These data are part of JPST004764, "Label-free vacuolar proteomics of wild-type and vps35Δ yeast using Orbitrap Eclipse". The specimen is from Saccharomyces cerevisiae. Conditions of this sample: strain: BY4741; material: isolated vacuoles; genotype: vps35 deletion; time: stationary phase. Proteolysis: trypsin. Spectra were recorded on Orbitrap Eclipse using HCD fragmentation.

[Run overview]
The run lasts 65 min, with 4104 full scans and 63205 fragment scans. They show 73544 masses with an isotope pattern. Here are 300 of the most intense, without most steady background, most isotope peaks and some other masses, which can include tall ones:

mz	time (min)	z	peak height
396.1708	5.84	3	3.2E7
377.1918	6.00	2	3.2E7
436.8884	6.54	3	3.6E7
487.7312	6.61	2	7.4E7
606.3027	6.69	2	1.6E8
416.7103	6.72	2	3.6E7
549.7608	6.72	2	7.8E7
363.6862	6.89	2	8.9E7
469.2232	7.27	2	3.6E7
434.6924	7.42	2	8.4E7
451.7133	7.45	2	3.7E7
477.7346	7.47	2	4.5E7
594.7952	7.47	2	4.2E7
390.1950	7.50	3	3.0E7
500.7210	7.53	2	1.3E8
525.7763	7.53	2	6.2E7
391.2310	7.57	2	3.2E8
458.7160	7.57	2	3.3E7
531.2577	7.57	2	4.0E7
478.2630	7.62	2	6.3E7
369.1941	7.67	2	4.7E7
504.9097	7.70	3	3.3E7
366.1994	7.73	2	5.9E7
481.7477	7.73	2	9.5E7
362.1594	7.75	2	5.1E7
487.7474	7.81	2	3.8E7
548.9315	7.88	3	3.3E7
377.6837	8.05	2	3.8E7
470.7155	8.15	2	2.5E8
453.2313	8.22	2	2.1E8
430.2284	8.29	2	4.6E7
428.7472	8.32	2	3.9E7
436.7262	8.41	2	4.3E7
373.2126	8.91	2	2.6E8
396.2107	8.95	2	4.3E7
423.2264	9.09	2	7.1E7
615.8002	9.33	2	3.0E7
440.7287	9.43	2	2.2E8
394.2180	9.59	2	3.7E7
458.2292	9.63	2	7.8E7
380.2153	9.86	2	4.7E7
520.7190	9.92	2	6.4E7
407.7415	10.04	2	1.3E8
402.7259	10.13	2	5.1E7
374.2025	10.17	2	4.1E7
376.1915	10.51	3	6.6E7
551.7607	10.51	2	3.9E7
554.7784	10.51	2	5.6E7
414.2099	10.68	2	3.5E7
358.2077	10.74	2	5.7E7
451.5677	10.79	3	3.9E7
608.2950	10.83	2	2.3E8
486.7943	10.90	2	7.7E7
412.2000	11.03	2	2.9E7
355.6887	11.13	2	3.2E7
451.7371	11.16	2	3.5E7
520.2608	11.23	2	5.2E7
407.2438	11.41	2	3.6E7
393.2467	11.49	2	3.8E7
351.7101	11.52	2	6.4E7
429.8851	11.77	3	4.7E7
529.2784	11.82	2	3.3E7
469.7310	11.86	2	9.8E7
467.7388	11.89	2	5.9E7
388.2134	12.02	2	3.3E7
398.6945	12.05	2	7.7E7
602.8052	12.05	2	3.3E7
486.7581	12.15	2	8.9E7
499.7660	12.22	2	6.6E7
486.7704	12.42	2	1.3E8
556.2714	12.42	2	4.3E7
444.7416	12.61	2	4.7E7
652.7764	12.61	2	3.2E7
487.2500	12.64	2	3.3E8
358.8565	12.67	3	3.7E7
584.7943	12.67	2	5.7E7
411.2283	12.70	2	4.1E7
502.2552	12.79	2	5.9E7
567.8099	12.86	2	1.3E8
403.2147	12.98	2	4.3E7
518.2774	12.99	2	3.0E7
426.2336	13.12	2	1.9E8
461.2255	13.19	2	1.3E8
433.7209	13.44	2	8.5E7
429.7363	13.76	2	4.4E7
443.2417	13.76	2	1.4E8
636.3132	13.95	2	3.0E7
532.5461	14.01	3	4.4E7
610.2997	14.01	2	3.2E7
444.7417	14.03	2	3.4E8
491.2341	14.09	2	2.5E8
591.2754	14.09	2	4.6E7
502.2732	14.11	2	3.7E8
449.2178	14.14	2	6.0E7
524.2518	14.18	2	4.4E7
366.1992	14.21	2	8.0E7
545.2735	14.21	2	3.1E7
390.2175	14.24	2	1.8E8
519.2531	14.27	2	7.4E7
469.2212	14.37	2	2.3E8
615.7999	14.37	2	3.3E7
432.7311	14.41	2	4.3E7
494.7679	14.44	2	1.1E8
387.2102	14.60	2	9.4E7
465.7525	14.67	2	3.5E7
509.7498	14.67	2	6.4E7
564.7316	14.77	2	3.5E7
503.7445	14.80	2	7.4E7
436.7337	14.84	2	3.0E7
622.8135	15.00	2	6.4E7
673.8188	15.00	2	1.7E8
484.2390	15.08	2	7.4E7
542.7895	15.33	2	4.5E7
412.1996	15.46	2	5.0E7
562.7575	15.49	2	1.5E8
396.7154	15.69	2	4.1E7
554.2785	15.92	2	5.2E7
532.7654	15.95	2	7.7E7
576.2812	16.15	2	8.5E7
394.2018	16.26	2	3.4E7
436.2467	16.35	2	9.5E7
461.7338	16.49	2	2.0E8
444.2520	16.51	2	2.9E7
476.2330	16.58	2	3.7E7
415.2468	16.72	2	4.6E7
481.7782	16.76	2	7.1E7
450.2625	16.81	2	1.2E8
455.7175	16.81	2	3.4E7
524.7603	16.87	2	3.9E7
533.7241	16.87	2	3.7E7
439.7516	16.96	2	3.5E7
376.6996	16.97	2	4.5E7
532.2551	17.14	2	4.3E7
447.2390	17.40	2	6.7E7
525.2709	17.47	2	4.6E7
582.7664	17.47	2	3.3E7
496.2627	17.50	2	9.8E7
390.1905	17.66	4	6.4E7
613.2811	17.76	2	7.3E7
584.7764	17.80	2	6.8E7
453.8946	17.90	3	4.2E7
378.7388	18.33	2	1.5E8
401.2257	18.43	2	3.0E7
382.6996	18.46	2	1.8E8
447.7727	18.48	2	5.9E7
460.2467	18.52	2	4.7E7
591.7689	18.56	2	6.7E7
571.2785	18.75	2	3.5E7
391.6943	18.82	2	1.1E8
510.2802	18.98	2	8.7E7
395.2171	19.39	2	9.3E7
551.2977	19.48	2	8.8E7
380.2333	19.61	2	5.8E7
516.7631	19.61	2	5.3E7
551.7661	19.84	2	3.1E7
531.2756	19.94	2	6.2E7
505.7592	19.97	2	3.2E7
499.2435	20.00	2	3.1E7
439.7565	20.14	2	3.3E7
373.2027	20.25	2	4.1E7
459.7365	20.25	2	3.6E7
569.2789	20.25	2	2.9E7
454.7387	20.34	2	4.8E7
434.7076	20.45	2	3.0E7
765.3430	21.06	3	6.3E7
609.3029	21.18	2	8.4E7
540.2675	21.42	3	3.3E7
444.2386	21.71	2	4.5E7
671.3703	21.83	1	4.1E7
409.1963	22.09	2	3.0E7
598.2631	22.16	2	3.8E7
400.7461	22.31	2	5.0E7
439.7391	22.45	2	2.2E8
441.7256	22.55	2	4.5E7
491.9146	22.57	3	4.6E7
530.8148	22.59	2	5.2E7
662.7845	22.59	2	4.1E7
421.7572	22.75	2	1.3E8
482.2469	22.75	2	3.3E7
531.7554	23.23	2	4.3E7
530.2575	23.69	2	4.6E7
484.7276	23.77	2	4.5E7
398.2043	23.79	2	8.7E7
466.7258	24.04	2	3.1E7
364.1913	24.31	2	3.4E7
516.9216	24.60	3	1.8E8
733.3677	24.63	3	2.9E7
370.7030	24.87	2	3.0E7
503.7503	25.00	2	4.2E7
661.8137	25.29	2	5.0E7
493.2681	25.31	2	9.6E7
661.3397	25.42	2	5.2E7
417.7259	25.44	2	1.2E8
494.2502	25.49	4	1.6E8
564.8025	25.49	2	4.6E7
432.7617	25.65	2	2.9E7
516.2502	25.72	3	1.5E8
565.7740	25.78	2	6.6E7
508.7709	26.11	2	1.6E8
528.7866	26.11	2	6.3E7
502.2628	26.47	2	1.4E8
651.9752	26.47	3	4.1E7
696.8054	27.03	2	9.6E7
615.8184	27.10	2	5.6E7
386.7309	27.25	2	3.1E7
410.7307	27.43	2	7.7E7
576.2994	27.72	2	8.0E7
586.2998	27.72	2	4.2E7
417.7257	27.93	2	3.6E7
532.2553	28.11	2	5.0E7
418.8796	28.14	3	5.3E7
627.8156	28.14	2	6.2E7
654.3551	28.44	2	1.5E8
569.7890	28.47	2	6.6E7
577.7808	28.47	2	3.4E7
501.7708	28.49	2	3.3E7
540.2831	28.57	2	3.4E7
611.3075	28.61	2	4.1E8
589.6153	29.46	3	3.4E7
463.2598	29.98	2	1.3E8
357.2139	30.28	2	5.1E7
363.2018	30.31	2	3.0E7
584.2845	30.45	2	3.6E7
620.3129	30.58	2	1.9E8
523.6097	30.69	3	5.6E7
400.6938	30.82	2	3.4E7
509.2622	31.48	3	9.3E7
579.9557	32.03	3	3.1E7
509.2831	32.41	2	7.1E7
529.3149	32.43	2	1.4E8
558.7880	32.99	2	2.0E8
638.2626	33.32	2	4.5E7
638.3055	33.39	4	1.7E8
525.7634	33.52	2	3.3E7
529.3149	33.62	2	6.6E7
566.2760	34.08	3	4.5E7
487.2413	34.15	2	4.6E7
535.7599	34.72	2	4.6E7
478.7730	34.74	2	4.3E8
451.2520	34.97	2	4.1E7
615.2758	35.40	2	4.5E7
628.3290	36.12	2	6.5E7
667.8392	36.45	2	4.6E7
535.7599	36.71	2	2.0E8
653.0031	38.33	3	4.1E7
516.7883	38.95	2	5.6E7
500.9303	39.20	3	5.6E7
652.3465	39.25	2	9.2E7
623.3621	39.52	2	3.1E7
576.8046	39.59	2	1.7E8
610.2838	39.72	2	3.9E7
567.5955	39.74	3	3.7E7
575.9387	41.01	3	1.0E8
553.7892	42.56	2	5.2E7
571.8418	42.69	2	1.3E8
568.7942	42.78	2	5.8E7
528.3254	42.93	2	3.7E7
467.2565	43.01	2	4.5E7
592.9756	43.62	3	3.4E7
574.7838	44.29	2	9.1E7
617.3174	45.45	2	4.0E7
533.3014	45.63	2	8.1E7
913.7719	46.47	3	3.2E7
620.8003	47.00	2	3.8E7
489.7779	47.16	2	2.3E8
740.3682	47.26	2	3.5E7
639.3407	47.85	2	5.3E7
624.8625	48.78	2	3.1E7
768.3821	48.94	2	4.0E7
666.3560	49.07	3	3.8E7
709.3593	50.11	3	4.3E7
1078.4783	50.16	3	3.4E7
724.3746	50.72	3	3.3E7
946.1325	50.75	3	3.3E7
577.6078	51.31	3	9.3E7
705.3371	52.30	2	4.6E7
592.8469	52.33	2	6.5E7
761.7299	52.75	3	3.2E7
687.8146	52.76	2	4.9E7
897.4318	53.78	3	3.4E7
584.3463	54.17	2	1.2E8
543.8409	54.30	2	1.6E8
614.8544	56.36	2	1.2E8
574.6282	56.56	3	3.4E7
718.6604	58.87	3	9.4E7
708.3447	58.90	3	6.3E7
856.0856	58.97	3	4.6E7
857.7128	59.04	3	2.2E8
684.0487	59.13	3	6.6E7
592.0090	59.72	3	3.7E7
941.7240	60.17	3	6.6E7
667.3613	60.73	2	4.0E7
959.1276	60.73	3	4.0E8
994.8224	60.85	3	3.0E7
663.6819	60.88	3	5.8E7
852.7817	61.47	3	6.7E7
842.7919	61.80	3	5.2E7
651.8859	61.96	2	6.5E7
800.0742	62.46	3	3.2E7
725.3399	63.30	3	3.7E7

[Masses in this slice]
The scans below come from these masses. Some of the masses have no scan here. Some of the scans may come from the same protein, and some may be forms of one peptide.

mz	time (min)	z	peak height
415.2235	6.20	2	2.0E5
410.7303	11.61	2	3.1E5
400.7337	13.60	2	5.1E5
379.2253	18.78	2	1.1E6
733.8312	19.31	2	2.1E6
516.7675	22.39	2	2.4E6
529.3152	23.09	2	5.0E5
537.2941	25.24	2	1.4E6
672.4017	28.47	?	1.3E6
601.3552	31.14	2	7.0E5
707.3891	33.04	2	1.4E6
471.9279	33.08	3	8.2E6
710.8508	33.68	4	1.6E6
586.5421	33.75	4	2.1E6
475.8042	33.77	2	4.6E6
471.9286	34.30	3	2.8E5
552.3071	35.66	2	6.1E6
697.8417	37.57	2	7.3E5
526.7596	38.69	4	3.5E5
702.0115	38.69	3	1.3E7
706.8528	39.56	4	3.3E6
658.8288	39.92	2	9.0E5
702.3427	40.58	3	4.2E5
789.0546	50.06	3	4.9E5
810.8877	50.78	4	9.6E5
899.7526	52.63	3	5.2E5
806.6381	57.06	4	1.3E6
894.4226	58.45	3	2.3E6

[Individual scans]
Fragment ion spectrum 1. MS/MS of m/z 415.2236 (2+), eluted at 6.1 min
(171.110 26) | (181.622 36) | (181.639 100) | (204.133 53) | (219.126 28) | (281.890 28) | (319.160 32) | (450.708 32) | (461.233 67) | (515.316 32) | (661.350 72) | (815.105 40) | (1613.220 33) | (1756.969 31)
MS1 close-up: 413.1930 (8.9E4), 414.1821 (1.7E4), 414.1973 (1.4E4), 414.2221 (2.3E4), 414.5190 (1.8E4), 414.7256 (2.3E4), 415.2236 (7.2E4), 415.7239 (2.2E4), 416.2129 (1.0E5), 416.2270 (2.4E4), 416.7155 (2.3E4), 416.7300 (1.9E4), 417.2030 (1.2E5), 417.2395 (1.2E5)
What each peak is:
* 204.133 = y2 +GK
* 319.160 = y3 +D
* 461.233 = y5 +AA
* 661.350 = y7 +TV
Assignment: APTVAADGK (very high, 99%)
Source protein: Nucleoporin NUP2 (NUP2, P32499)

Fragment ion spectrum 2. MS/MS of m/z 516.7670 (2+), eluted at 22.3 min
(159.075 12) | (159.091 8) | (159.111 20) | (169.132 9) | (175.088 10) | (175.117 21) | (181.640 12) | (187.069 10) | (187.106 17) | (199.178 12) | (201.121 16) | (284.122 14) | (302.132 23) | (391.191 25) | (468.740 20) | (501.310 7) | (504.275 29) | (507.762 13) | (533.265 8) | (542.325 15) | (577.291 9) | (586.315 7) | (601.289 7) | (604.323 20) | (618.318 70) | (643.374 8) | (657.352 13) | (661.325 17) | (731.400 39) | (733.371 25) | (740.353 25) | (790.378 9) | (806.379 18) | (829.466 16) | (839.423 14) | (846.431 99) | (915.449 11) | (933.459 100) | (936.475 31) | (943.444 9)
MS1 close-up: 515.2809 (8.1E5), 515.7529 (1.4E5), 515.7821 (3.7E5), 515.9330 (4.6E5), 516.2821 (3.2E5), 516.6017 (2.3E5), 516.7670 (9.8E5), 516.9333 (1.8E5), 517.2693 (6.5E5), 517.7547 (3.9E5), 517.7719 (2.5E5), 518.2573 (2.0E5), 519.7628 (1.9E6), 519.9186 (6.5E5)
What each peak is:
* 175.117 = y1 +R
* 391.191 = y3 +TD
* 504.275 = y4 +L
* 618.318 = y5 +N
* 731.400 = y6 +L
* 846.431 = y7 +D
* 933.459 = y8 +S
* 187.106 = b2 +VS
* 302.132 = b3 +D
* 601.289 = y5-NH3
* 915.449 = y8-H2O
* 284.122 = b3-H2O
* 159.111 = a2
* 507.762 = precursor-H2O^2+
Assignment: VSDLNLTDR (very high, 99%)
Source protein: Nucleoporin POM34 (POM34, Q12445)

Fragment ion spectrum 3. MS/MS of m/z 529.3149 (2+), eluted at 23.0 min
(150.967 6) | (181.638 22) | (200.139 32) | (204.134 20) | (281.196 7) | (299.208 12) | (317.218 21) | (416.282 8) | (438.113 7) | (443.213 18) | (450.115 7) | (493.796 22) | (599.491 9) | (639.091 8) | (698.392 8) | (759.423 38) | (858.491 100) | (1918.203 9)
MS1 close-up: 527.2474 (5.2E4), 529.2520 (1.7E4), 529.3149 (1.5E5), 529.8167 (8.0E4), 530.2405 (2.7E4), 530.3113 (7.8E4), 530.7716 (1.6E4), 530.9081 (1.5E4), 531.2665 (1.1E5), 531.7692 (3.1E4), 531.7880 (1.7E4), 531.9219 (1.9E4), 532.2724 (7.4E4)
What each peak is:
* 204.134 = y2 +GK
* 317.218 = y3 +L
* 416.282 = y4 +V
* 759.423 = y7 +DDL
* 858.491 = y8 +V
* 493.796 = y9^2+ +K
* 200.139 = b2 +AK
* 299.208 = b3 +V
* 281.196 = b3-H2O
* 443.213 = internal VDDL
Assignment: AKVDDLVLGK (very high, 99%)
Source protein: Nucleoporin NUP2 (NUP2, P32499)

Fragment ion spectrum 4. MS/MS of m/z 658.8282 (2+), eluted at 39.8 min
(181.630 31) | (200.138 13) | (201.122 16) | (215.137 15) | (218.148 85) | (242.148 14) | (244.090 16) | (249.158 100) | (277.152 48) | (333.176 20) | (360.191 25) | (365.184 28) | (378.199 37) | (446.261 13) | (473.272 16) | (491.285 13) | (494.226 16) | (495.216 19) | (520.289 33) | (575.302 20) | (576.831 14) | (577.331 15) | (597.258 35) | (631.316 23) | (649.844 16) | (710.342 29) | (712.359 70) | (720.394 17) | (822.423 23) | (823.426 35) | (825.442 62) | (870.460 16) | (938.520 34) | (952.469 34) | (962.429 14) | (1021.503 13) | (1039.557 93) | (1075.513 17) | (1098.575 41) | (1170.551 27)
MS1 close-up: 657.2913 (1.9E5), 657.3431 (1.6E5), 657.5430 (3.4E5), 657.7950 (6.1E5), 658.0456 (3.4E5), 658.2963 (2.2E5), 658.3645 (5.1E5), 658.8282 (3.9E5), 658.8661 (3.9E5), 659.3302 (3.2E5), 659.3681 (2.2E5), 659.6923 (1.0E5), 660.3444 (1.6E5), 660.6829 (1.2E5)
What each peak is: none
Assignment: unassigned
Several fragments fit a peptide of similar m/z: YLTLLHEIDAK (2+), giving y2 218.148, b2 277.152, y3 333.176, b3 378.199, y4 446.261, b4 491.285, y5 575.302, y6 712.359, y7 825.442

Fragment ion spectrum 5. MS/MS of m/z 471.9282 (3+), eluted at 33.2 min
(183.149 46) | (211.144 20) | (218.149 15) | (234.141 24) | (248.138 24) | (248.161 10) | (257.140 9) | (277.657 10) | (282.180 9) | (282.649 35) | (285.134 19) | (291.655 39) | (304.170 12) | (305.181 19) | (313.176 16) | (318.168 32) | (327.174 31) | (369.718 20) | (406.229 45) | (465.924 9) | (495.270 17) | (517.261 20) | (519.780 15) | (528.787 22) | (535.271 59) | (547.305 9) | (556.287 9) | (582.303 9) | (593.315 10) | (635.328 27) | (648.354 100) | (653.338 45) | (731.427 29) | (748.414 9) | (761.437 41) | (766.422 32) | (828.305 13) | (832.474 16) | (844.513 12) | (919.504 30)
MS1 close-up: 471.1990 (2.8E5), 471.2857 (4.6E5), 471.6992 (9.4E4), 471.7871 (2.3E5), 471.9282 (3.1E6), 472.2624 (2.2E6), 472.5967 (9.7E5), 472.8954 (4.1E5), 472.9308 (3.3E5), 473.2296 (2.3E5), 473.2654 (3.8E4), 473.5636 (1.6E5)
What each peak is:
* 218.149 = y2 +AK
* 305.181 = y3 +S
* 406.229 = y4 +T
* 535.271 = y5 +E
* 648.354 = y6 +L
* 761.437 = y7 +I
* 832.474 = y8 +A
* 919.504 = y9 +S
* 528.787 = y10^2+ +H
* 211.144 = b2 +PL
* 495.270 = b4 +FH
* 248.138 = b4^2+
* 582.303 = b5 +S
* 291.655 = b5^2+
* 653.338 = b6 +A
* 327.174 = b6^2+
* 766.422 = b7 +I
* 517.261 = y5-H2O
* 519.780 = y10-H2O^2+
* 593.315 = y11-H2O^2+
* 282.649 = b5-H2O^2+
* 635.328 = b6-H2O
* 318.168 = b6-H2O^2+
* 748.414 = b7-H2O
* 183.149 = a2
* 465.924 = precursor-H2O^3+
* 257.140 = internal FH-CO
* 285.134 = internal FH
Assignment: PLFHSAILETSAK (very high, 99%)
Source protein: Aspartyl aminopeptidase 4 (APE4, P38821)

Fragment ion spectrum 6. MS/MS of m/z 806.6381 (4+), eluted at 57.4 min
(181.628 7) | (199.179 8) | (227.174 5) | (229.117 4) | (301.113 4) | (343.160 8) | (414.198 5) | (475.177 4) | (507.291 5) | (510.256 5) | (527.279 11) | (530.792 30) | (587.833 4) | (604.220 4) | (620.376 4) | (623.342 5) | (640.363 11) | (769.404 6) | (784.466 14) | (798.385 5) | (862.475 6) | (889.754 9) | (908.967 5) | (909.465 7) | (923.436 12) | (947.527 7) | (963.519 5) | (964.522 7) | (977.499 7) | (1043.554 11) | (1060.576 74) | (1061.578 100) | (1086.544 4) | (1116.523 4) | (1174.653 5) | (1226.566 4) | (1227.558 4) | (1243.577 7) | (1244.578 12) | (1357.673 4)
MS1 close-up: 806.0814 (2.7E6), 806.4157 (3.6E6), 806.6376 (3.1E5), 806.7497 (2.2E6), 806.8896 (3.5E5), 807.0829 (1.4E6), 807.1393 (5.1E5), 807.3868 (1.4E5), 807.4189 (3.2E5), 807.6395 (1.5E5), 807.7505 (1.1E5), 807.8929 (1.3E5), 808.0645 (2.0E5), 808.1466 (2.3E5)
What each peak is:
* 908.967 = y17^2+
* 977.499 = y18^2+ +H
* 1086.544 = y20^2+ +SM
* 889.754 = y24^3+
* 923.436 = y25^3+ +T
* 229.117 = b2 +LD
* 343.160 = b3 +N
* 909.465 = y17^2+ 13C
Assignment: LDNLTSC[Carbamidomethyl]FTSMHGLTLAADTEIDRESGIR (high, 90%)
Source protein: Aspartyl aminopeptidase 4 (APE4, P38821)

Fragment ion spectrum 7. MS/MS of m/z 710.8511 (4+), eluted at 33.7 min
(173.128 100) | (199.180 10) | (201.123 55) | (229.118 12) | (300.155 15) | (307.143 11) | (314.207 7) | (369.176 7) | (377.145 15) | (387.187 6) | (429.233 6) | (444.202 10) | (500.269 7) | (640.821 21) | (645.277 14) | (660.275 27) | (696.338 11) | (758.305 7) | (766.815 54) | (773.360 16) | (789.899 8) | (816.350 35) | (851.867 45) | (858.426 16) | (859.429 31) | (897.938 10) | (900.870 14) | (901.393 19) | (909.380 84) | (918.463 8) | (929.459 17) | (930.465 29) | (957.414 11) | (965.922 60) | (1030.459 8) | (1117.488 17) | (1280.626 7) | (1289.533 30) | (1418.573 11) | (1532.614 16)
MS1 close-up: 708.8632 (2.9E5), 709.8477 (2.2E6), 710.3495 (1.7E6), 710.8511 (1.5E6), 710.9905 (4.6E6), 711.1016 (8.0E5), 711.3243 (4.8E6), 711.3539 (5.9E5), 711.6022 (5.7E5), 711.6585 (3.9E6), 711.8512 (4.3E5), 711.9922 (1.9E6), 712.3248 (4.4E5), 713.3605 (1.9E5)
What each peak is:
* 918.463 = y8
* 1280.626 = y11 +PQH
* 640.821 = y11^2+
* 789.899 = y14^2+ +GLQ
* 897.938 = y16^2+ +DT
* 696.338 = y12-NH3^2+
* 199.180 = a2
Assignment: LLGVDM[Oxidation]QSSVDTGLQPQHPHYVSTSK (low, 60%)
Source protein: Nucleoporin POM34 (POM34, Q12445), if the peptide is right
Probable second peptide in the scan: SLIDAVNEGDSEQLSEHC[Carbamidomethyl]K (3+), giving b2 201.123, y2 307.143, b3 314.207, b4 429.233, y3 444.202, b5 500.269, y5 660.275, y6 773.360, y8 1030.459, y9 1117.488, y11 1289.533, y12 1418.573, y13 1532.614

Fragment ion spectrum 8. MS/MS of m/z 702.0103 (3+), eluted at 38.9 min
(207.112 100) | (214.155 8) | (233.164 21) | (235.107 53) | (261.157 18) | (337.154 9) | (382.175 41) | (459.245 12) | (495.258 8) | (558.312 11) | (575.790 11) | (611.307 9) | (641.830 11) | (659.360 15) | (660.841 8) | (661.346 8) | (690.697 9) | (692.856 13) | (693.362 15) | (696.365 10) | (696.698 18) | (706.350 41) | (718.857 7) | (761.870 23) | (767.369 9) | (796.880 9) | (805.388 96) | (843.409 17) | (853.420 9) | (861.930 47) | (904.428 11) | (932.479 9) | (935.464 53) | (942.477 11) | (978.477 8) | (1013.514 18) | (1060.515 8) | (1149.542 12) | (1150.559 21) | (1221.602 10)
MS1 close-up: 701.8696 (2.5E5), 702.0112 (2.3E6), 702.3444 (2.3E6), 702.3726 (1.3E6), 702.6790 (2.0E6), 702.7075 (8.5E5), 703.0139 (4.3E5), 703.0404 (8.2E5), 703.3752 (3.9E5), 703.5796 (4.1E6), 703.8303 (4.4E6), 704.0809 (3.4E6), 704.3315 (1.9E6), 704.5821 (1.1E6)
What each peak is:
* 261.157 = y2 +NK
* 706.350 = y6
* 843.409 = y7 +H
* 942.477 = y8 +V
* 1013.514 = y9 +A
* 575.790 = y10^2+ +H
* 1221.602 = y11 +A
* 611.307 = y11^2+
* 660.841 = y12^2+ +V
* 761.870 = y14^2+ +SD
* 861.930 = y16^2+ +LS
* 935.464 = y17^2+ +F
* 235.107 = b2 +SF
* 382.175 = b3 +F
* 495.258 = b4 +L
* 805.388 = b15^2+
* 853.420 = y16-NH3^2+
* 796.880 = b15-NH3^2+
* 207.112 = a2
* 661.346 = y12^2+ 13C
Assignment: SFFLSSDVAHAVHPNYANK (very high, 99%)
Source protein: Aspartyl aminopeptidase 4 (APE4, P38821)

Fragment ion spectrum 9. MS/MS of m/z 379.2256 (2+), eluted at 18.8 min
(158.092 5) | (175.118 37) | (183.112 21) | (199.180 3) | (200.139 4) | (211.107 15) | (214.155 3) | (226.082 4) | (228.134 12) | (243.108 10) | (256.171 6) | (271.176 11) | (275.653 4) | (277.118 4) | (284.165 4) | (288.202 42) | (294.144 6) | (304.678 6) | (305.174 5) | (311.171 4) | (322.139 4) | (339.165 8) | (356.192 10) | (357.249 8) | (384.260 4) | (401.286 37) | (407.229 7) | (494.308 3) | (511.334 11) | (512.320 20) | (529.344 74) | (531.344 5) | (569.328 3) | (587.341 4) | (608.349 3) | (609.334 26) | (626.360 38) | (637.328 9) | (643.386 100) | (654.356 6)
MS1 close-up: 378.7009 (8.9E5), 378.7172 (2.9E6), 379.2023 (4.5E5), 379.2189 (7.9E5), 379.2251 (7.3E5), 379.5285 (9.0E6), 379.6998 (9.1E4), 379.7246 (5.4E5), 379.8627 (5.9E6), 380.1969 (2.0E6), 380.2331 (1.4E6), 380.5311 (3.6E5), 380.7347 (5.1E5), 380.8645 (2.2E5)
What each peak is:
* 357.249 = y3 +PLK
* 587.341 = y5 +ET
* 569.328 = y5-H2O
Assignment: GLETPLK (high, 90%)
Source protein: Nucleoporin POM34 (POM34, Q12445)

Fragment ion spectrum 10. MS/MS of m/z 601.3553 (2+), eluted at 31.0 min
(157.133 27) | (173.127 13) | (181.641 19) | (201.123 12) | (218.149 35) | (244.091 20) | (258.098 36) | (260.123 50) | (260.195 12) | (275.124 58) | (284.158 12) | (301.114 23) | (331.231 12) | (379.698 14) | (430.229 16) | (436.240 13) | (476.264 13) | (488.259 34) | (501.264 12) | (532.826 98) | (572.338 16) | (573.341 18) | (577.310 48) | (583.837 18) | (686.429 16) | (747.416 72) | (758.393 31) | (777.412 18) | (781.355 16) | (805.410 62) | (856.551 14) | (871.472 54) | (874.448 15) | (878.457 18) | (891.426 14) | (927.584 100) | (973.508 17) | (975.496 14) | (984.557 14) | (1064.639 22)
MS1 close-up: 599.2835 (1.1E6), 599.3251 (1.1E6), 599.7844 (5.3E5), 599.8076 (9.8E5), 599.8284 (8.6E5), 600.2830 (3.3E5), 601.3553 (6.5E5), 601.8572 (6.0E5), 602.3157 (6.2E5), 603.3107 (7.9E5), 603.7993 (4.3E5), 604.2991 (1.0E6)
What each peak is:
* 218.149 = y2 +AK
* 331.231 = y3 +I
* 856.551 = y8
* 927.584 = y9 +A
* 1064.639 = y10 +H
* 532.826 = y10^2+
* 275.124 = b2 +HH
* 758.393 = b7
* 379.698 = b7^2+
* 871.472 = b8 +L
* 436.240 = b8^2+
* 984.557 = b9 +I
* 201.123 = y2-NH3
Assignment: HHAELLGLIAK (very high, 99%)
Source protein: Aspartyl aminopeptidase 4 (APE4, P38821)

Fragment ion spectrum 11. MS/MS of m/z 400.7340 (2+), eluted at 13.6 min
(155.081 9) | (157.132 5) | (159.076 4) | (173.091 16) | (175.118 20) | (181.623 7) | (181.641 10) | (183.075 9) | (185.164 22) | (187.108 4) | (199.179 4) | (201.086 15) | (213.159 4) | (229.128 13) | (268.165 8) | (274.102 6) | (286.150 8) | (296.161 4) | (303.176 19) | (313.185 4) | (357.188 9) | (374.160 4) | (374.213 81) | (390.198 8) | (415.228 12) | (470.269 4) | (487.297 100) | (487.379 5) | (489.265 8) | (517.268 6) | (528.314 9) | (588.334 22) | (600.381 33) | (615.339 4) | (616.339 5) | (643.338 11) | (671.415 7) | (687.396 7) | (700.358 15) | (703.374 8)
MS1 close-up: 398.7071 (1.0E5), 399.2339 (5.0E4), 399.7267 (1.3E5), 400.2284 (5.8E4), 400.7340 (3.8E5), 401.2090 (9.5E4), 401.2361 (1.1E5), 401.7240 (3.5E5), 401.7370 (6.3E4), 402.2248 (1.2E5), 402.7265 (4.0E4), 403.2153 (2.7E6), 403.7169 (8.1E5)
What each peak is:
* 175.118 = y1 +R
* 303.176 = y2 +Q
* 374.213 = y3 +A
* 487.297 = y4 +L
* 600.381 = y5 +I
* 671.415 = y6 +A
* 201.086 = b2 +EA
* 286.150 = y2-NH3
* 357.188 = y3-NH3
* 470.269 = y4-NH3
* 183.075 = b2-H2O
* 296.161 = b3-H2O
* 173.091 = a2
* 313.185 = internal LAQ
Assignment: EAILAQR (very high, 99%)
Source protein: Ribosomal RNA-processing protein 14 (RRP14, P36080)

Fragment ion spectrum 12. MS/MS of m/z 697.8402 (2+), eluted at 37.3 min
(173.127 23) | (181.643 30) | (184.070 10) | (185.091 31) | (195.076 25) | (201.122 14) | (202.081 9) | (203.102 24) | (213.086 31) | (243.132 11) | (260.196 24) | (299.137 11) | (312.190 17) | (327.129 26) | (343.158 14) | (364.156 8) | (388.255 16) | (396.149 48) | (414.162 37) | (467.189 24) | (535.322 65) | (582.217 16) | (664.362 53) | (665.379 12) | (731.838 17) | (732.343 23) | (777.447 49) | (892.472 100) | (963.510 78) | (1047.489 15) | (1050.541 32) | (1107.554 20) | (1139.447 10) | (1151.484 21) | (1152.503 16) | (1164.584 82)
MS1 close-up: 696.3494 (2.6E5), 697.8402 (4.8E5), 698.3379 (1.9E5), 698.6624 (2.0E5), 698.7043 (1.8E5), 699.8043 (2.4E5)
What each peak is:
* 260.196 = y2 +IK
* 388.255 = y3 +Q
* 535.322 = y4 +F
* 664.362 = y5 +E
* 777.447 = y6 +L
* 892.472 = y7 +D
* 963.510 = y8 +A
* 1050.541 = y9 +S
* 1107.554 = y10 +G
* 1164.584 = y11 +G
* 213.086 = b2-H2O
* 327.129 = b4-H2O
* 414.162 = b5-H2O
* 203.102 = a2
* 184.070 = internal GGS-H2O
* 202.081 = internal GGS
* 243.132 = internal LE
Assignment: ETGGSADLEFQIK (very high, 99%)
Source protein: Aspartyl aminopeptidase 4 (APE4, P38821)

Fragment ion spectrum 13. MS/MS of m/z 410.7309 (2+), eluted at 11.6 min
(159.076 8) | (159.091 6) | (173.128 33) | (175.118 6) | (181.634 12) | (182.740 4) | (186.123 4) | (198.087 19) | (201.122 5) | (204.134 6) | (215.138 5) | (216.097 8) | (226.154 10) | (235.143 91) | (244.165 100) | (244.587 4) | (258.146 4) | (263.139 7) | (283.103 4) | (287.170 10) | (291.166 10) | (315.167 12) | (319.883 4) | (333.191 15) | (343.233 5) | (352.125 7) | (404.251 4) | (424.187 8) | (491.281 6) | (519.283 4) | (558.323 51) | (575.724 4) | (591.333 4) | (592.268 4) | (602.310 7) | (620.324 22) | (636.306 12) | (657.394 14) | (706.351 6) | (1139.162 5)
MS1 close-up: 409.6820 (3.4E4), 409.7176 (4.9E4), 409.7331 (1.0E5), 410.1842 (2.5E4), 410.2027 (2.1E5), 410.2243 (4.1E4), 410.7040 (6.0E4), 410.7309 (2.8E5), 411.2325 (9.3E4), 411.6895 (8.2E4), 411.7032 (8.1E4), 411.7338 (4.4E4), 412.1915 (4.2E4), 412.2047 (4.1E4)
What each peak is:
* 244.165 = y2 +PK
* 343.233 = y3 +V
* 558.323 = y6 +GSA
* 657.394 = y7 +V
* 263.139 = b2 +YV
* 226.154 = y2-H2O
* 235.143 = a2
* 159.076 = internal SA
* 198.087 = internal GSA-H2O
* 216.097 = internal GSA
* 258.146 = internal SAV
* 315.167 = internal VGSA
Assignment: YVGSAVPK (high, 95%)
Source protein: Ribosomal RNA-processing protein 14 (RRP14, P36080)

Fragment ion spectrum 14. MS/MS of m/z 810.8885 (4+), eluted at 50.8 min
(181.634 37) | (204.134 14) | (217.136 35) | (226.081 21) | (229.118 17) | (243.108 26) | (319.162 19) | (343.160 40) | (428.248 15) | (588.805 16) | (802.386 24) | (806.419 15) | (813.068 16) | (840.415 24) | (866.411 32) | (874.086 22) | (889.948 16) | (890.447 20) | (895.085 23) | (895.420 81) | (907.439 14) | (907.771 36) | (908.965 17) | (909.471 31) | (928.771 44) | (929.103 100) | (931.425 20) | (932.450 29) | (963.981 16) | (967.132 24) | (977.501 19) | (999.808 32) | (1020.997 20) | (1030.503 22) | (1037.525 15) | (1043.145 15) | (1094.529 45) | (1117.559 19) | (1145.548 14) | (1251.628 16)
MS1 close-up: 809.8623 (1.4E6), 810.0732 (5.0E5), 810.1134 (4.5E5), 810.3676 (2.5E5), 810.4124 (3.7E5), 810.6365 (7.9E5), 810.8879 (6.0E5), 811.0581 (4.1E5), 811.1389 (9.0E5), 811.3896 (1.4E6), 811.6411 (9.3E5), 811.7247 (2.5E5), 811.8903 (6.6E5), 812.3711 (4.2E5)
What each peak is:
* 908.965 = y17^2+
* 977.501 = y18^2+ +H
* 1094.529 = y20^2+ +SM[Oxidation]
* 895.085 = y24^3+
* 928.771 = y25^3+ +T
* 229.118 = b2 +LD
* 343.160 = b3 +N
* 895.420 = b16-H2O^2+
* 931.425 = b17-NH3^2+
* 909.471 = y17^2+ 13C
* 929.103 = y25^3+ 13C
Assignment: LDNLTSC[Carbamidomethyl]FTSM[Oxidation]HGLTLAADTEIDRESGIR with an M+1 precursor (high, 90%)
Source protein: Aspartyl aminopeptidase 4 (APE4, P38821)

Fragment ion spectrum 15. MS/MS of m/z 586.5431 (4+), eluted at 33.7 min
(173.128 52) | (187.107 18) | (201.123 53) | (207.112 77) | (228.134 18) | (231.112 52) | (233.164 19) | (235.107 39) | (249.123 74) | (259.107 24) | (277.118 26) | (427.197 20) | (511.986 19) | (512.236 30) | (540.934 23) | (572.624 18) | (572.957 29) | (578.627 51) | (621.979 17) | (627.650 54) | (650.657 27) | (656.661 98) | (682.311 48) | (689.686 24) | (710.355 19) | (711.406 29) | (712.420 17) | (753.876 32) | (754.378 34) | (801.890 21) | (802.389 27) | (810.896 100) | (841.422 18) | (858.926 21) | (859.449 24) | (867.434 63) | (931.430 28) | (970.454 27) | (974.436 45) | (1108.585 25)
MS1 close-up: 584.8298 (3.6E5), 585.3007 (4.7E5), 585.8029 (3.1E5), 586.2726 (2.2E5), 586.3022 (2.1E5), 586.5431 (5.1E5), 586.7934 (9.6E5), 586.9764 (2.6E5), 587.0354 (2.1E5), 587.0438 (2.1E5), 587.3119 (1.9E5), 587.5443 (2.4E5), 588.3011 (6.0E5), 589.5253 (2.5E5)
What each peak is:
* 711.406 = y6
* 1108.585 = y9 +PYH
* 710.355 = y12^2+ +SHS
* 753.876 = y13^2+ +S
* 810.896 = y14^2+ +N
* 540.934 = y14^3+
* 867.434 = y15^2+ +L
* 578.627 = y15^3+
* 627.650 = y16^3+ +F
* 656.661 = y17^3+ +S
* 689.686 = y18^3+ +V
* 277.118 = b2 +EF
* 801.890 = y14-H2O^2+
* 802.389 = y14-NH3^2+
* 858.926 = y15-NH3^2+
* 259.107 = b2-H2O
* 249.123 = a2
* 173.128 = internal TV-CO
* 187.107 = internal VS
* 201.123 = internal TV
* 207.112 = internal SF-CO
* 228.134 = internal LN
* 235.107 = internal SF
* 754.378 = y13^2+ 13C
Assignment: EFVSFLNSSHSPYHTVHNIK (high, 90%)
Source protein: Aspartyl aminopeptidase 4 (APE4, P38821)

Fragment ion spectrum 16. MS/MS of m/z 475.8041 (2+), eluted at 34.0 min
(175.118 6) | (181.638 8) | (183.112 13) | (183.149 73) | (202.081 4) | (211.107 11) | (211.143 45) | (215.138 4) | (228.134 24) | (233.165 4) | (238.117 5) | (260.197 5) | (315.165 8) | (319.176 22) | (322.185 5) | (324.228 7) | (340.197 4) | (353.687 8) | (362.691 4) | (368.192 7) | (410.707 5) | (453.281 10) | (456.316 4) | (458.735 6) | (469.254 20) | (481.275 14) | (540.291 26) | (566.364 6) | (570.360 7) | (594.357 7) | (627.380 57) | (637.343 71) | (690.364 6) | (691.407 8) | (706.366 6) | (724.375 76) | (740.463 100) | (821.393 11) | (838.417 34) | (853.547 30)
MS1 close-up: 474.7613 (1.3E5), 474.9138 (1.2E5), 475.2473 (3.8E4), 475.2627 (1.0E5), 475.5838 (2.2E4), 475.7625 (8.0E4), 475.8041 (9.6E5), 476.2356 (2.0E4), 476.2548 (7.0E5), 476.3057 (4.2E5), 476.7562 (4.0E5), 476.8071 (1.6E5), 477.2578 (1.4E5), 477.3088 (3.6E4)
What each peak is:
* 260.197 = y2 +IK
* 456.316 = y4 +PV
* 570.360 = y6 +GG
* 627.380 = y7 +G
* 740.463 = y8 +L
* 853.547 = y9 +L
* 211.143 = b2 +PL
* 324.228 = b3 +L
* 691.407 = b8
* 183.149 = a2
* 228.134 = internal LGG
Assignment: PLLGGGPVIK (very high, 99%)
Source protein: Aspartyl aminopeptidase 4 (APE4, P38821)

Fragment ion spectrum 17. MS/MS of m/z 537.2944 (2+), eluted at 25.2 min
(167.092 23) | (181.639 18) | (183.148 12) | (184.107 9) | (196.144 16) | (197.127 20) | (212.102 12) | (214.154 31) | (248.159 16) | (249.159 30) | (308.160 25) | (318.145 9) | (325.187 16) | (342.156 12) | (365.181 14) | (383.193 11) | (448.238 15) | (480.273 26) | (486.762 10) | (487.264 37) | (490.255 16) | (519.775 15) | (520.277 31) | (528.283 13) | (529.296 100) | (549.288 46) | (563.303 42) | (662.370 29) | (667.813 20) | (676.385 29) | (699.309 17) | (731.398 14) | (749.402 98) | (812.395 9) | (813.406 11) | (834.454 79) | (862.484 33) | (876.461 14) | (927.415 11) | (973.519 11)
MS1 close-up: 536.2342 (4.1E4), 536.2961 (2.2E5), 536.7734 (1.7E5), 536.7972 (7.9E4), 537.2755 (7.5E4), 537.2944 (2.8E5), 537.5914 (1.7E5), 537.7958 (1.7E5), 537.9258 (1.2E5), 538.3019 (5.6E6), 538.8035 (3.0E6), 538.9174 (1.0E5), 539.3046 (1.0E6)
What each peak is:
* 248.159 = y2 +TK
* 448.238 = y4 +EA
* 549.288 = y5 +T
* 662.370 = y6 +L
* 749.402 = y7 +S
* 862.484 = y8 +L
* 480.273 = y9^2+ +P
* 212.102 = b2 +NP
* 325.187 = b3 +L
* 731.398 = y7-H2O
* 308.160 = b3-NH3
* 184.107 = a2
* 528.283 = precursor-H2O^2+
Assignment: NPLSLTEATK (very high, 99%)
Source protein: Nucleoporin NUP2 (NUP2, P32499)

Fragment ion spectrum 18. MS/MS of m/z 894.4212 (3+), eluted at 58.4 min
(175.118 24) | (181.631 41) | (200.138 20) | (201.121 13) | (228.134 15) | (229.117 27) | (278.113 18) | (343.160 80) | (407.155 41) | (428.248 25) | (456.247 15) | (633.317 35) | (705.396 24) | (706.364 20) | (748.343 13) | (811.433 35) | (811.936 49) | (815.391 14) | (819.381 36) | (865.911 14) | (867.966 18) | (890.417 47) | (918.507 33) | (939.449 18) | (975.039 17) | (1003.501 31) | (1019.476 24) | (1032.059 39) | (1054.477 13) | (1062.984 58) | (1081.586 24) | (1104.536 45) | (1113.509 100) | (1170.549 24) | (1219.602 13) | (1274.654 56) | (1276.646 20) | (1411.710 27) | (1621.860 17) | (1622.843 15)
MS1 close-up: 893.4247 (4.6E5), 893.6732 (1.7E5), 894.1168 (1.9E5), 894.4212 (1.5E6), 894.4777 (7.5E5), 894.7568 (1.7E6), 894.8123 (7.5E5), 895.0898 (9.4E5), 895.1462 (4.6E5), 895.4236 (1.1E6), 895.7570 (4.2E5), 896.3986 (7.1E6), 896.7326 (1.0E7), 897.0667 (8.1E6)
Relative to scan 6, this peptide measures about 542.28 Da lighter. Recurring here: scan 6's b2 and b3. Shifted by that mass, divided by the ion's charge: that scan's y18^2+ to 706.364 (y13^2+ here), y20^2+ to 815.391 (y15^2+ here).
What each peak is:
* 175.118 = y1 +R
* 633.317 = y5
* 748.343 = y6 +D
* 819.381 = y7 +A
* 890.417 = y8 +A
* 1003.501 = y9 +L
* 1274.654 = y12 +GLT
* 1411.710 = y13 +H
* 706.364 = y13^2+
* 815.391 = y15^2+ +SM
* 865.911 = y16^2+ +T
* 939.449 = y17^2+ +F
* 1019.476 = y18^2+ +C[Carbamidomethyl]
* 1062.984 = y19^2+ +S
* 1113.509 = y20^2+ +T
* 229.117 = b2 +LD
* 343.160 = b3 +N
* 456.247 = b4 +L
* 1054.477 = y19-NH3^2+
* 201.121 = a2
* 428.248 = a4
* 200.138 = internal NL-CO
* 228.134 = internal NL
Assignment: LDNLTSC[Carbamidomethyl]FTSMHGLTLAADTEIDR (very high, 99%)
Source protein: Aspartyl aminopeptidase 4 (APE4, P38821)

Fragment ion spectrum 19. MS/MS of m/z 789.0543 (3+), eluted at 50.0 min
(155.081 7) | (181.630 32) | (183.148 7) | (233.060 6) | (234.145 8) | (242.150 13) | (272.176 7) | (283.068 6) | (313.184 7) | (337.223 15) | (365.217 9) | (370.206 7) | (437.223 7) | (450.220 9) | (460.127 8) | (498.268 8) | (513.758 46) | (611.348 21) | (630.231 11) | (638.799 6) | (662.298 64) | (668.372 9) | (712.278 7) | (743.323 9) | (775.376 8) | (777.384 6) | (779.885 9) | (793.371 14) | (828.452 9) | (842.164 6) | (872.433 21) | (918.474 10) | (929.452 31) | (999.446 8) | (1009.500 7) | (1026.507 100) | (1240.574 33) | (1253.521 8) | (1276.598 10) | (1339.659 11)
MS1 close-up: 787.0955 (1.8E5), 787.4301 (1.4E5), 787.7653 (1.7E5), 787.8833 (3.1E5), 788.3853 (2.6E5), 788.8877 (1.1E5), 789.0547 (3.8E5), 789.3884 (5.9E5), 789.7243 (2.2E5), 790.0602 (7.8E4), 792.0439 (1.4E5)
What each peak is:
* 234.145 = y2 +SK
* 450.220 = y4 +TD
* 662.298 = y6 +PD
* 775.376 = y7 +L
* 872.433 = y8 +P
* 929.452 = y9 +G
* 1026.507 = y10 +P
* 513.758 = y10^2+
* 242.150 = b2 +IQ
* 313.184 = b3 +A
* 370.206 = b4 +G
* 498.268 = b5 +Q
* 611.348 = b6 +L
* 668.372 = b7 +G
* 1240.574 = b12
* 1339.659 = b13 +V
* 155.081 = internal PG
* 365.217 = internal PGPL
* 460.127 = internal DDND
Assignment: IQAGQLGLDDNDVPGPLPDTDSK (very high, 99%)
Source protein: Nucleoporin POM34 (POM34, Q12445)

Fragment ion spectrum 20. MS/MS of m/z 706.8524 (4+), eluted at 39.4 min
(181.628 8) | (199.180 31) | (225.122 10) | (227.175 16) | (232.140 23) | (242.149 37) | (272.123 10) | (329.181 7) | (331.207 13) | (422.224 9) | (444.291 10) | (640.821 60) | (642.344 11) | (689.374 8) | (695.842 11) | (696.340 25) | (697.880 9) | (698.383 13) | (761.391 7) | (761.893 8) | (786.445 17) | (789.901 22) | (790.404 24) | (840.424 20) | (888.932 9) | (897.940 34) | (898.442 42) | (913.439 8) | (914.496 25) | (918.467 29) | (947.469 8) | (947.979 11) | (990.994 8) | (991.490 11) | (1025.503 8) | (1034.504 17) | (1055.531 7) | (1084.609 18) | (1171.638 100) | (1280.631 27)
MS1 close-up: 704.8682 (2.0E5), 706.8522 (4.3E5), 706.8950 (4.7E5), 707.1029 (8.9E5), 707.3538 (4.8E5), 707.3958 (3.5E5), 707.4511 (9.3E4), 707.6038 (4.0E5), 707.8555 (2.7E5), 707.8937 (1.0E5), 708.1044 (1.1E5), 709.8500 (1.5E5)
What each peak is:
* 422.224 = y4
* 918.467 = y8
* 1055.531 = y9 +H
* 1280.631 = y11 +PQ
* 640.821 = y11^2+
* 761.391 = y13^2+ +LQ
* 789.901 = y14^2+ +G
* 840.424 = y15^2+ +T
* 897.940 = y16^2+ +D
* 947.469 = y17^2+ +V
* 990.994 = y18^2+ +S
* 1034.504 = y19^2+ +S
* 227.175 = b2 +LL
* 695.842 = y12-H2O^2+
* 696.340 = y12-NH3^2+
* 888.932 = y16-H2O^2+
* 1025.503 = y19-H2O^2+
* 913.439 = b9-H2O
* 199.180 = a2
* 272.123 = internal GVD
* 761.893 = y13^2+ 13C
* 790.404 = y14^2+ 13C
* 898.442 = y16^2+ 13C
* 947.979 = y17^2+ 13C
* 991.490 = y18^2+ 13C
Assignment: LLGVDMQSSVDTGLQPQHPHYVSTSK (high, 90%)
Source protein: Nucleoporin POM34 (POM34, Q12445)
Probable second peptide in the scan: IQSGLQDNLLVGR (2+), giving y2 232.140, b2 242.149, b3 329.181, y3 331.207, y4 444.291, y7 786.445, y8 914.496, y10 1084.609, y11 1171.638

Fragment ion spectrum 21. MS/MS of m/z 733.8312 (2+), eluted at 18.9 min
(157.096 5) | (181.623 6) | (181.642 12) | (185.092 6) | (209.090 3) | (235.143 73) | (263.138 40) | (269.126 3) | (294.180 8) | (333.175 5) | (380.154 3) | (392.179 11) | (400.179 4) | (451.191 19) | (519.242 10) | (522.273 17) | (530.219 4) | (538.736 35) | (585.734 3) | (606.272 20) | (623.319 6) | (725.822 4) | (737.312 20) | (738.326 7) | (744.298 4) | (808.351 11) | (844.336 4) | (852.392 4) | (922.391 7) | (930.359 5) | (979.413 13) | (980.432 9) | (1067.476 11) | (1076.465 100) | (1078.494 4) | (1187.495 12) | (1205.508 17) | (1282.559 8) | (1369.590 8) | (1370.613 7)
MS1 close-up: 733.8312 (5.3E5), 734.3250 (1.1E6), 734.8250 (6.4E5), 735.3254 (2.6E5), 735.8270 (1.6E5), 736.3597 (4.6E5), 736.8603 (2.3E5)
What each peak is:
* 294.180 = y2 +FK
* 522.273 = y4 +PM
* 623.319 = y5 +T
* 852.392 = y7 +ND
* 980.432 = y8 +Q
* 1067.476 = y9 +S
* 1282.559 = y11 +SQ
* 1369.590 = y12 +S
* 185.092 = b2 +PS
* 400.179 = b4 +SQ
* 844.336 = b8
* 157.096 = a2
Assignment: PSSQSQNDTPMFK (very high, 99%)
Source protein: Nucleoporin POM34 (POM34, Q12445)

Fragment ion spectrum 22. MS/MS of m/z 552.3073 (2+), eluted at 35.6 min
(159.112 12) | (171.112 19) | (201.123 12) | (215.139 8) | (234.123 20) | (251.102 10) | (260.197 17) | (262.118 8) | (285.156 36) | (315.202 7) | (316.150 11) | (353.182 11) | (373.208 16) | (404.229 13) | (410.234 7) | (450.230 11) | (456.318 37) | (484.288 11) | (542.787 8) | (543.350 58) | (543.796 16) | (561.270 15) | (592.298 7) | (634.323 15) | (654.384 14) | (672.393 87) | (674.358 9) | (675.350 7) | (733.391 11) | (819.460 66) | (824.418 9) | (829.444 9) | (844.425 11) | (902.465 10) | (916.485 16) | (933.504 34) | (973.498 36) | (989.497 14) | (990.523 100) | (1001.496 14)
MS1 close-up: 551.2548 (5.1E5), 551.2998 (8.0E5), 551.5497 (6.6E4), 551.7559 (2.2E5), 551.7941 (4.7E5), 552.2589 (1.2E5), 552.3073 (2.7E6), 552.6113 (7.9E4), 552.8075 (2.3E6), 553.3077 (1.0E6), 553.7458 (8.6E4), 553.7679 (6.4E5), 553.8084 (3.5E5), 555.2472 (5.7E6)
What each peak is:
* 260.197 = y2 +LK
* 456.318 = y4 +PV
* 543.350 = y5 +S
* 672.393 = y6 +E
* 819.460 = y7 +F
* 410.234 = y7^2+
* 933.504 = y8 +N
* 990.523 = y9 +G
* 171.112 = b2 +LG
* 285.156 = b3 +N
* 561.270 = b5 +FE
* 844.425 = b8 +SPV
* 654.384 = y6-H2O
* 916.485 = y8-NH3
* 973.498 = y9-NH3
* 543.796 = precursor-NH3^2+
* 234.123 = internal NF-CO
* 262.118 = internal NF
Assignment: LGNFESPVLK (very high, 99%)
Source protein: Nucleoporin POM34 (POM34, Q12445)

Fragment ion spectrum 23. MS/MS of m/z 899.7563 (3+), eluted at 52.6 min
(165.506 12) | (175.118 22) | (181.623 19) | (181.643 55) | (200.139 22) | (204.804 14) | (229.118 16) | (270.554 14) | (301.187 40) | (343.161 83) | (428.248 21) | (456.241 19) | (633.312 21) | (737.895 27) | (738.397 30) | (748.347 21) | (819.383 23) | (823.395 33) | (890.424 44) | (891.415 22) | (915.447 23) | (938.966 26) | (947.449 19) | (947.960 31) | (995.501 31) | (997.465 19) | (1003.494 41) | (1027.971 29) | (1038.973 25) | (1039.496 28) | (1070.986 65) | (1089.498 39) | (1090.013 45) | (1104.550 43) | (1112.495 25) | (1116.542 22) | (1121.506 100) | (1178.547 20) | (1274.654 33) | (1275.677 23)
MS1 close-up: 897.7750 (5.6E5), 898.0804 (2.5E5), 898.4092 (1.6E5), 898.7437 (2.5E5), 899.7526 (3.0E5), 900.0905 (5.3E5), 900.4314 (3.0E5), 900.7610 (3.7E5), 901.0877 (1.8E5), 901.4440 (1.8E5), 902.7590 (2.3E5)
Compared with scan 18, this peptide measures about 16.01 Da heavier. The peaks in common include scan 18's b4, y1, y5, y6, y7, y8, y9 and y12. Shifted by that mass, divided by the ion's charge: that scan's y15^2+ to 823.395, y17^2+ to 947.449, y19^2+ to 1070.986, y20^2+ to 1121.506.
What each peak is:
* 175.118 = y1 +R
* 633.312 = y5
* 748.347 = y6 +D
* 819.383 = y7 +A
* 890.424 = y8 +A
* 1003.494 = y9 +L
* 1104.550 = y10 +T
* 1274.654 = y12 +GL
* 823.395 = y15^2+ +SM[Oxidation]H
* 947.449 = y17^2+ +FT
* 1070.986 = y19^2+ +SC[Carbamidomethyl]
* 1121.506 = y20^2+ +T
* 229.118 = b2 +LD
* 343.161 = b3 +N
* 456.241 = b4 +L
* 915.447 = y17-CH4SO^2+
* 1112.495 = y20-H2O^2+
* 428.248 = a4
Assignment: LDNLTSC[Carbamidomethyl]FTSM[Oxidation]HGLTLAADTEIDR (very high, 99%)
Source protein: Aspartyl aminopeptidase 4 (APE4, P38821)

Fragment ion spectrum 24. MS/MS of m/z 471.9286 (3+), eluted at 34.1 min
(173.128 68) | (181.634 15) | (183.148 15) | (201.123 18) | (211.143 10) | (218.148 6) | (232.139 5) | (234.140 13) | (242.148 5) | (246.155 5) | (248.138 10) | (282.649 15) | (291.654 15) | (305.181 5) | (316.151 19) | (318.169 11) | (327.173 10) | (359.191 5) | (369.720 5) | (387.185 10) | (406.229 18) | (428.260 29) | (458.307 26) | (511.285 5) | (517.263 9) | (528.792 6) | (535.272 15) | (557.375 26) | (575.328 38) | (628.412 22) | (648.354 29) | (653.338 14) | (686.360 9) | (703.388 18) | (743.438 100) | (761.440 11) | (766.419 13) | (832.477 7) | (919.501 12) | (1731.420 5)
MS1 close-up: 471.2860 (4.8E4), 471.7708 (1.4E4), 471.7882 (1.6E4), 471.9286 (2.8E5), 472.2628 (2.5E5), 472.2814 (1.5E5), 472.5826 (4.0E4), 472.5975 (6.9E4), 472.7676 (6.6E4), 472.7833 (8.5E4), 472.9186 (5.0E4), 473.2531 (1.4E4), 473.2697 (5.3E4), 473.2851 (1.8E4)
Same precursor as scan 5. Recurring here: scan 5's y3, y4, y5, y6, y7, y8, y9 and y10^2+.
What each peak is:
* 218.148 = y2 +AK
* 305.181 = y3 +S
* 406.229 = y4 +T
* 535.272 = y5 +E
* 648.354 = y6 +L
* 761.440 = y7 +I
* 832.477 = y8 +A
* 919.501 = y9 +S
* 528.792 = y10^2+ +H
* 211.143 = b2 +PL
* 248.138 = b4^2+ +FH
* 291.654 = b5^2+ +S
* 653.338 = b6 +A
* 327.173 = b6^2+
* 766.419 = b7 +I
* 201.123 = y2-NH3
* 517.263 = y5-H2O
* 743.438 = y7-H2O
* 282.649 = b5-H2O^2+
* 318.169 = b6-H2O^2+
* 183.148 = a2
Assignment: PLFHSAILETSAK (very high, 99%)
Source protein: Aspartyl aminopeptidase 4 (APE4, P38821)

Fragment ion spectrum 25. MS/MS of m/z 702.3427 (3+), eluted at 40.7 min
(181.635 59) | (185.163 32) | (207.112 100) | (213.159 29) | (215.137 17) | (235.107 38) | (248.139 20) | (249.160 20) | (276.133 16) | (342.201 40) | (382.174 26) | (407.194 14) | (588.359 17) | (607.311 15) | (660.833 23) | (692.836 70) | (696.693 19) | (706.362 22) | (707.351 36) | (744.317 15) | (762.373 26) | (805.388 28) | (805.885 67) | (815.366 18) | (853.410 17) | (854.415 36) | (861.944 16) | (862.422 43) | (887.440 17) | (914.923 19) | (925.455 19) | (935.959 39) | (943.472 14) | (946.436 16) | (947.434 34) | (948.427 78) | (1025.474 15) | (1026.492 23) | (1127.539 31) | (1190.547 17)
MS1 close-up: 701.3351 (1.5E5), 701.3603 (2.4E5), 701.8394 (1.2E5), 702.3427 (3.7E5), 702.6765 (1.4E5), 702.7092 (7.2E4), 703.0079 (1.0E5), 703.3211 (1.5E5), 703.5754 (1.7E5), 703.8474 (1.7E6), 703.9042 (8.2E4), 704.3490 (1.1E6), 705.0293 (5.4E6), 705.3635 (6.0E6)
What each peak is:
* 943.472 = y8
* 762.373 = y14^2+
* 805.885 = y15^2+ +S
* 862.422 = y16^2+ +L
* 935.959 = y17^2+ +F
* 235.107 = b2 +SF
* 382.174 = b3 +F
* 805.388 = b15^2+
* 853.410 = y16-H2O^2+
* 207.112 = a2
Assignment: SFFLSSDVAHAVHPNYAN[Deamidated]K (very low, 20%); else SFFLSSDVAHAVHPN[Deamidated]YANK (very low, 5%)
Source protein: Aspartyl aminopeptidase 4 (APE4, P38821), if the peptide is right

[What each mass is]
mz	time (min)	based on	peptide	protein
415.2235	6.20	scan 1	APTVAADGK	NUP2
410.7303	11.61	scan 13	YVGSAVPK	RRP14
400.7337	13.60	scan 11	EAILAQR	RRP14
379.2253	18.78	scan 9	GLETPLK	POM34
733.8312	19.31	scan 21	PSSQSQNDTPMFK	POM34
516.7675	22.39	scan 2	VSDLNLTDR	POM34
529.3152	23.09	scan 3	AKVDDLVLGK	NUP2
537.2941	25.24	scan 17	NPLSLTEATK	NUP2
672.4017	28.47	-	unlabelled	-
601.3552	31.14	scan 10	HHAELLGLIAK	APE4
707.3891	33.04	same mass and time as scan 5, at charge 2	PLFHSAILETSAK	APE4
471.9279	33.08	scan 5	PLFHSAILETSAK	APE4
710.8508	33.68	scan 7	LLGVDM[Oxidation]QSSVDTGLQPQHPHYVSTSK (uncertain)	POM34, if the peptide is right
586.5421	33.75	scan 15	EFVSFLNSSHSPYHTVHNIK	APE4
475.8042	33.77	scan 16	PLLGGGPVIK	APE4
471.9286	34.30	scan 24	PLFHSAILETSAK	APE4
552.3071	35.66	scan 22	LGNFESPVLK	POM34
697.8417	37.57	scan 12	ETGGSADLEFQIK	APE4
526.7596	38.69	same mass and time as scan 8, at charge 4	SFFLSSDVAHAVHPNYANK	APE4
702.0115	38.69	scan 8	SFFLSSDVAHAVHPNYANK	APE4
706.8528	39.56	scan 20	LLGVDMQSSVDTGLQPQHPHYVSTSK	POM34
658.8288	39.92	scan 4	unlabelled	-
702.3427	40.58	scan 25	SFFLSSDVAHAVHPNYAN[Deamidated]K (only a guess)	APE4, if the peptide is right
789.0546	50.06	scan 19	IQAGQLGLDDNDVPGPLPDTDSK	POM34
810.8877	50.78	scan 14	LDNLTSC[Carbamidomethyl]FTSM[Oxidation]HGLTLAADTEIDRESGIR with an M+1 precursor	APE4
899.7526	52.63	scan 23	LDNLTSC[Carbamidomethyl]FTSM[Oxidation]HGLTLAADTEIDR	APE4
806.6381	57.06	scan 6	LDNLTSC[Carbamidomethyl]FTSMHGLTLAADTEIDRESGIR	APE4
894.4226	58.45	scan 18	LDNLTSC[Carbamidomethyl]FTSMHGLTLAADTEIDR	APE4

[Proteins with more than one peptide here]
- Scans 1, 3 and 17: 3 peptides of Nucleoporin NUP2 (NUP2, P32499). These scans cover residues 102-111, 263-272 and 683-691 of its 720 residues.
- Scans 2, 9, 19, 20, 21 and 22: 6 peptides of Nucleoporin POM34 (POM34, Q12445). These scans cover residues 3-48, 155-163, 167-192 and 218-224 of its 299 residues. Scan 7 may belong here too.
- Scans 5, 6, 8, 10, 12, 14, 15, 16, 18, 23 and 24: 8 peptides of Aspartyl aminopeptidase 4 (APE4, P38821). These scans cover residues 21-40, 224-234, 272-300, 343-374, 381-390 and 460-472 of its 490 residues. Scan 25 may belong here too.
- Scans 11 and 13: 2 peptides of Ribosomal RNA-processing protein 14 (RRP14, P36080). These scans cover residues 199-205 and 408-415 of its 434 residues.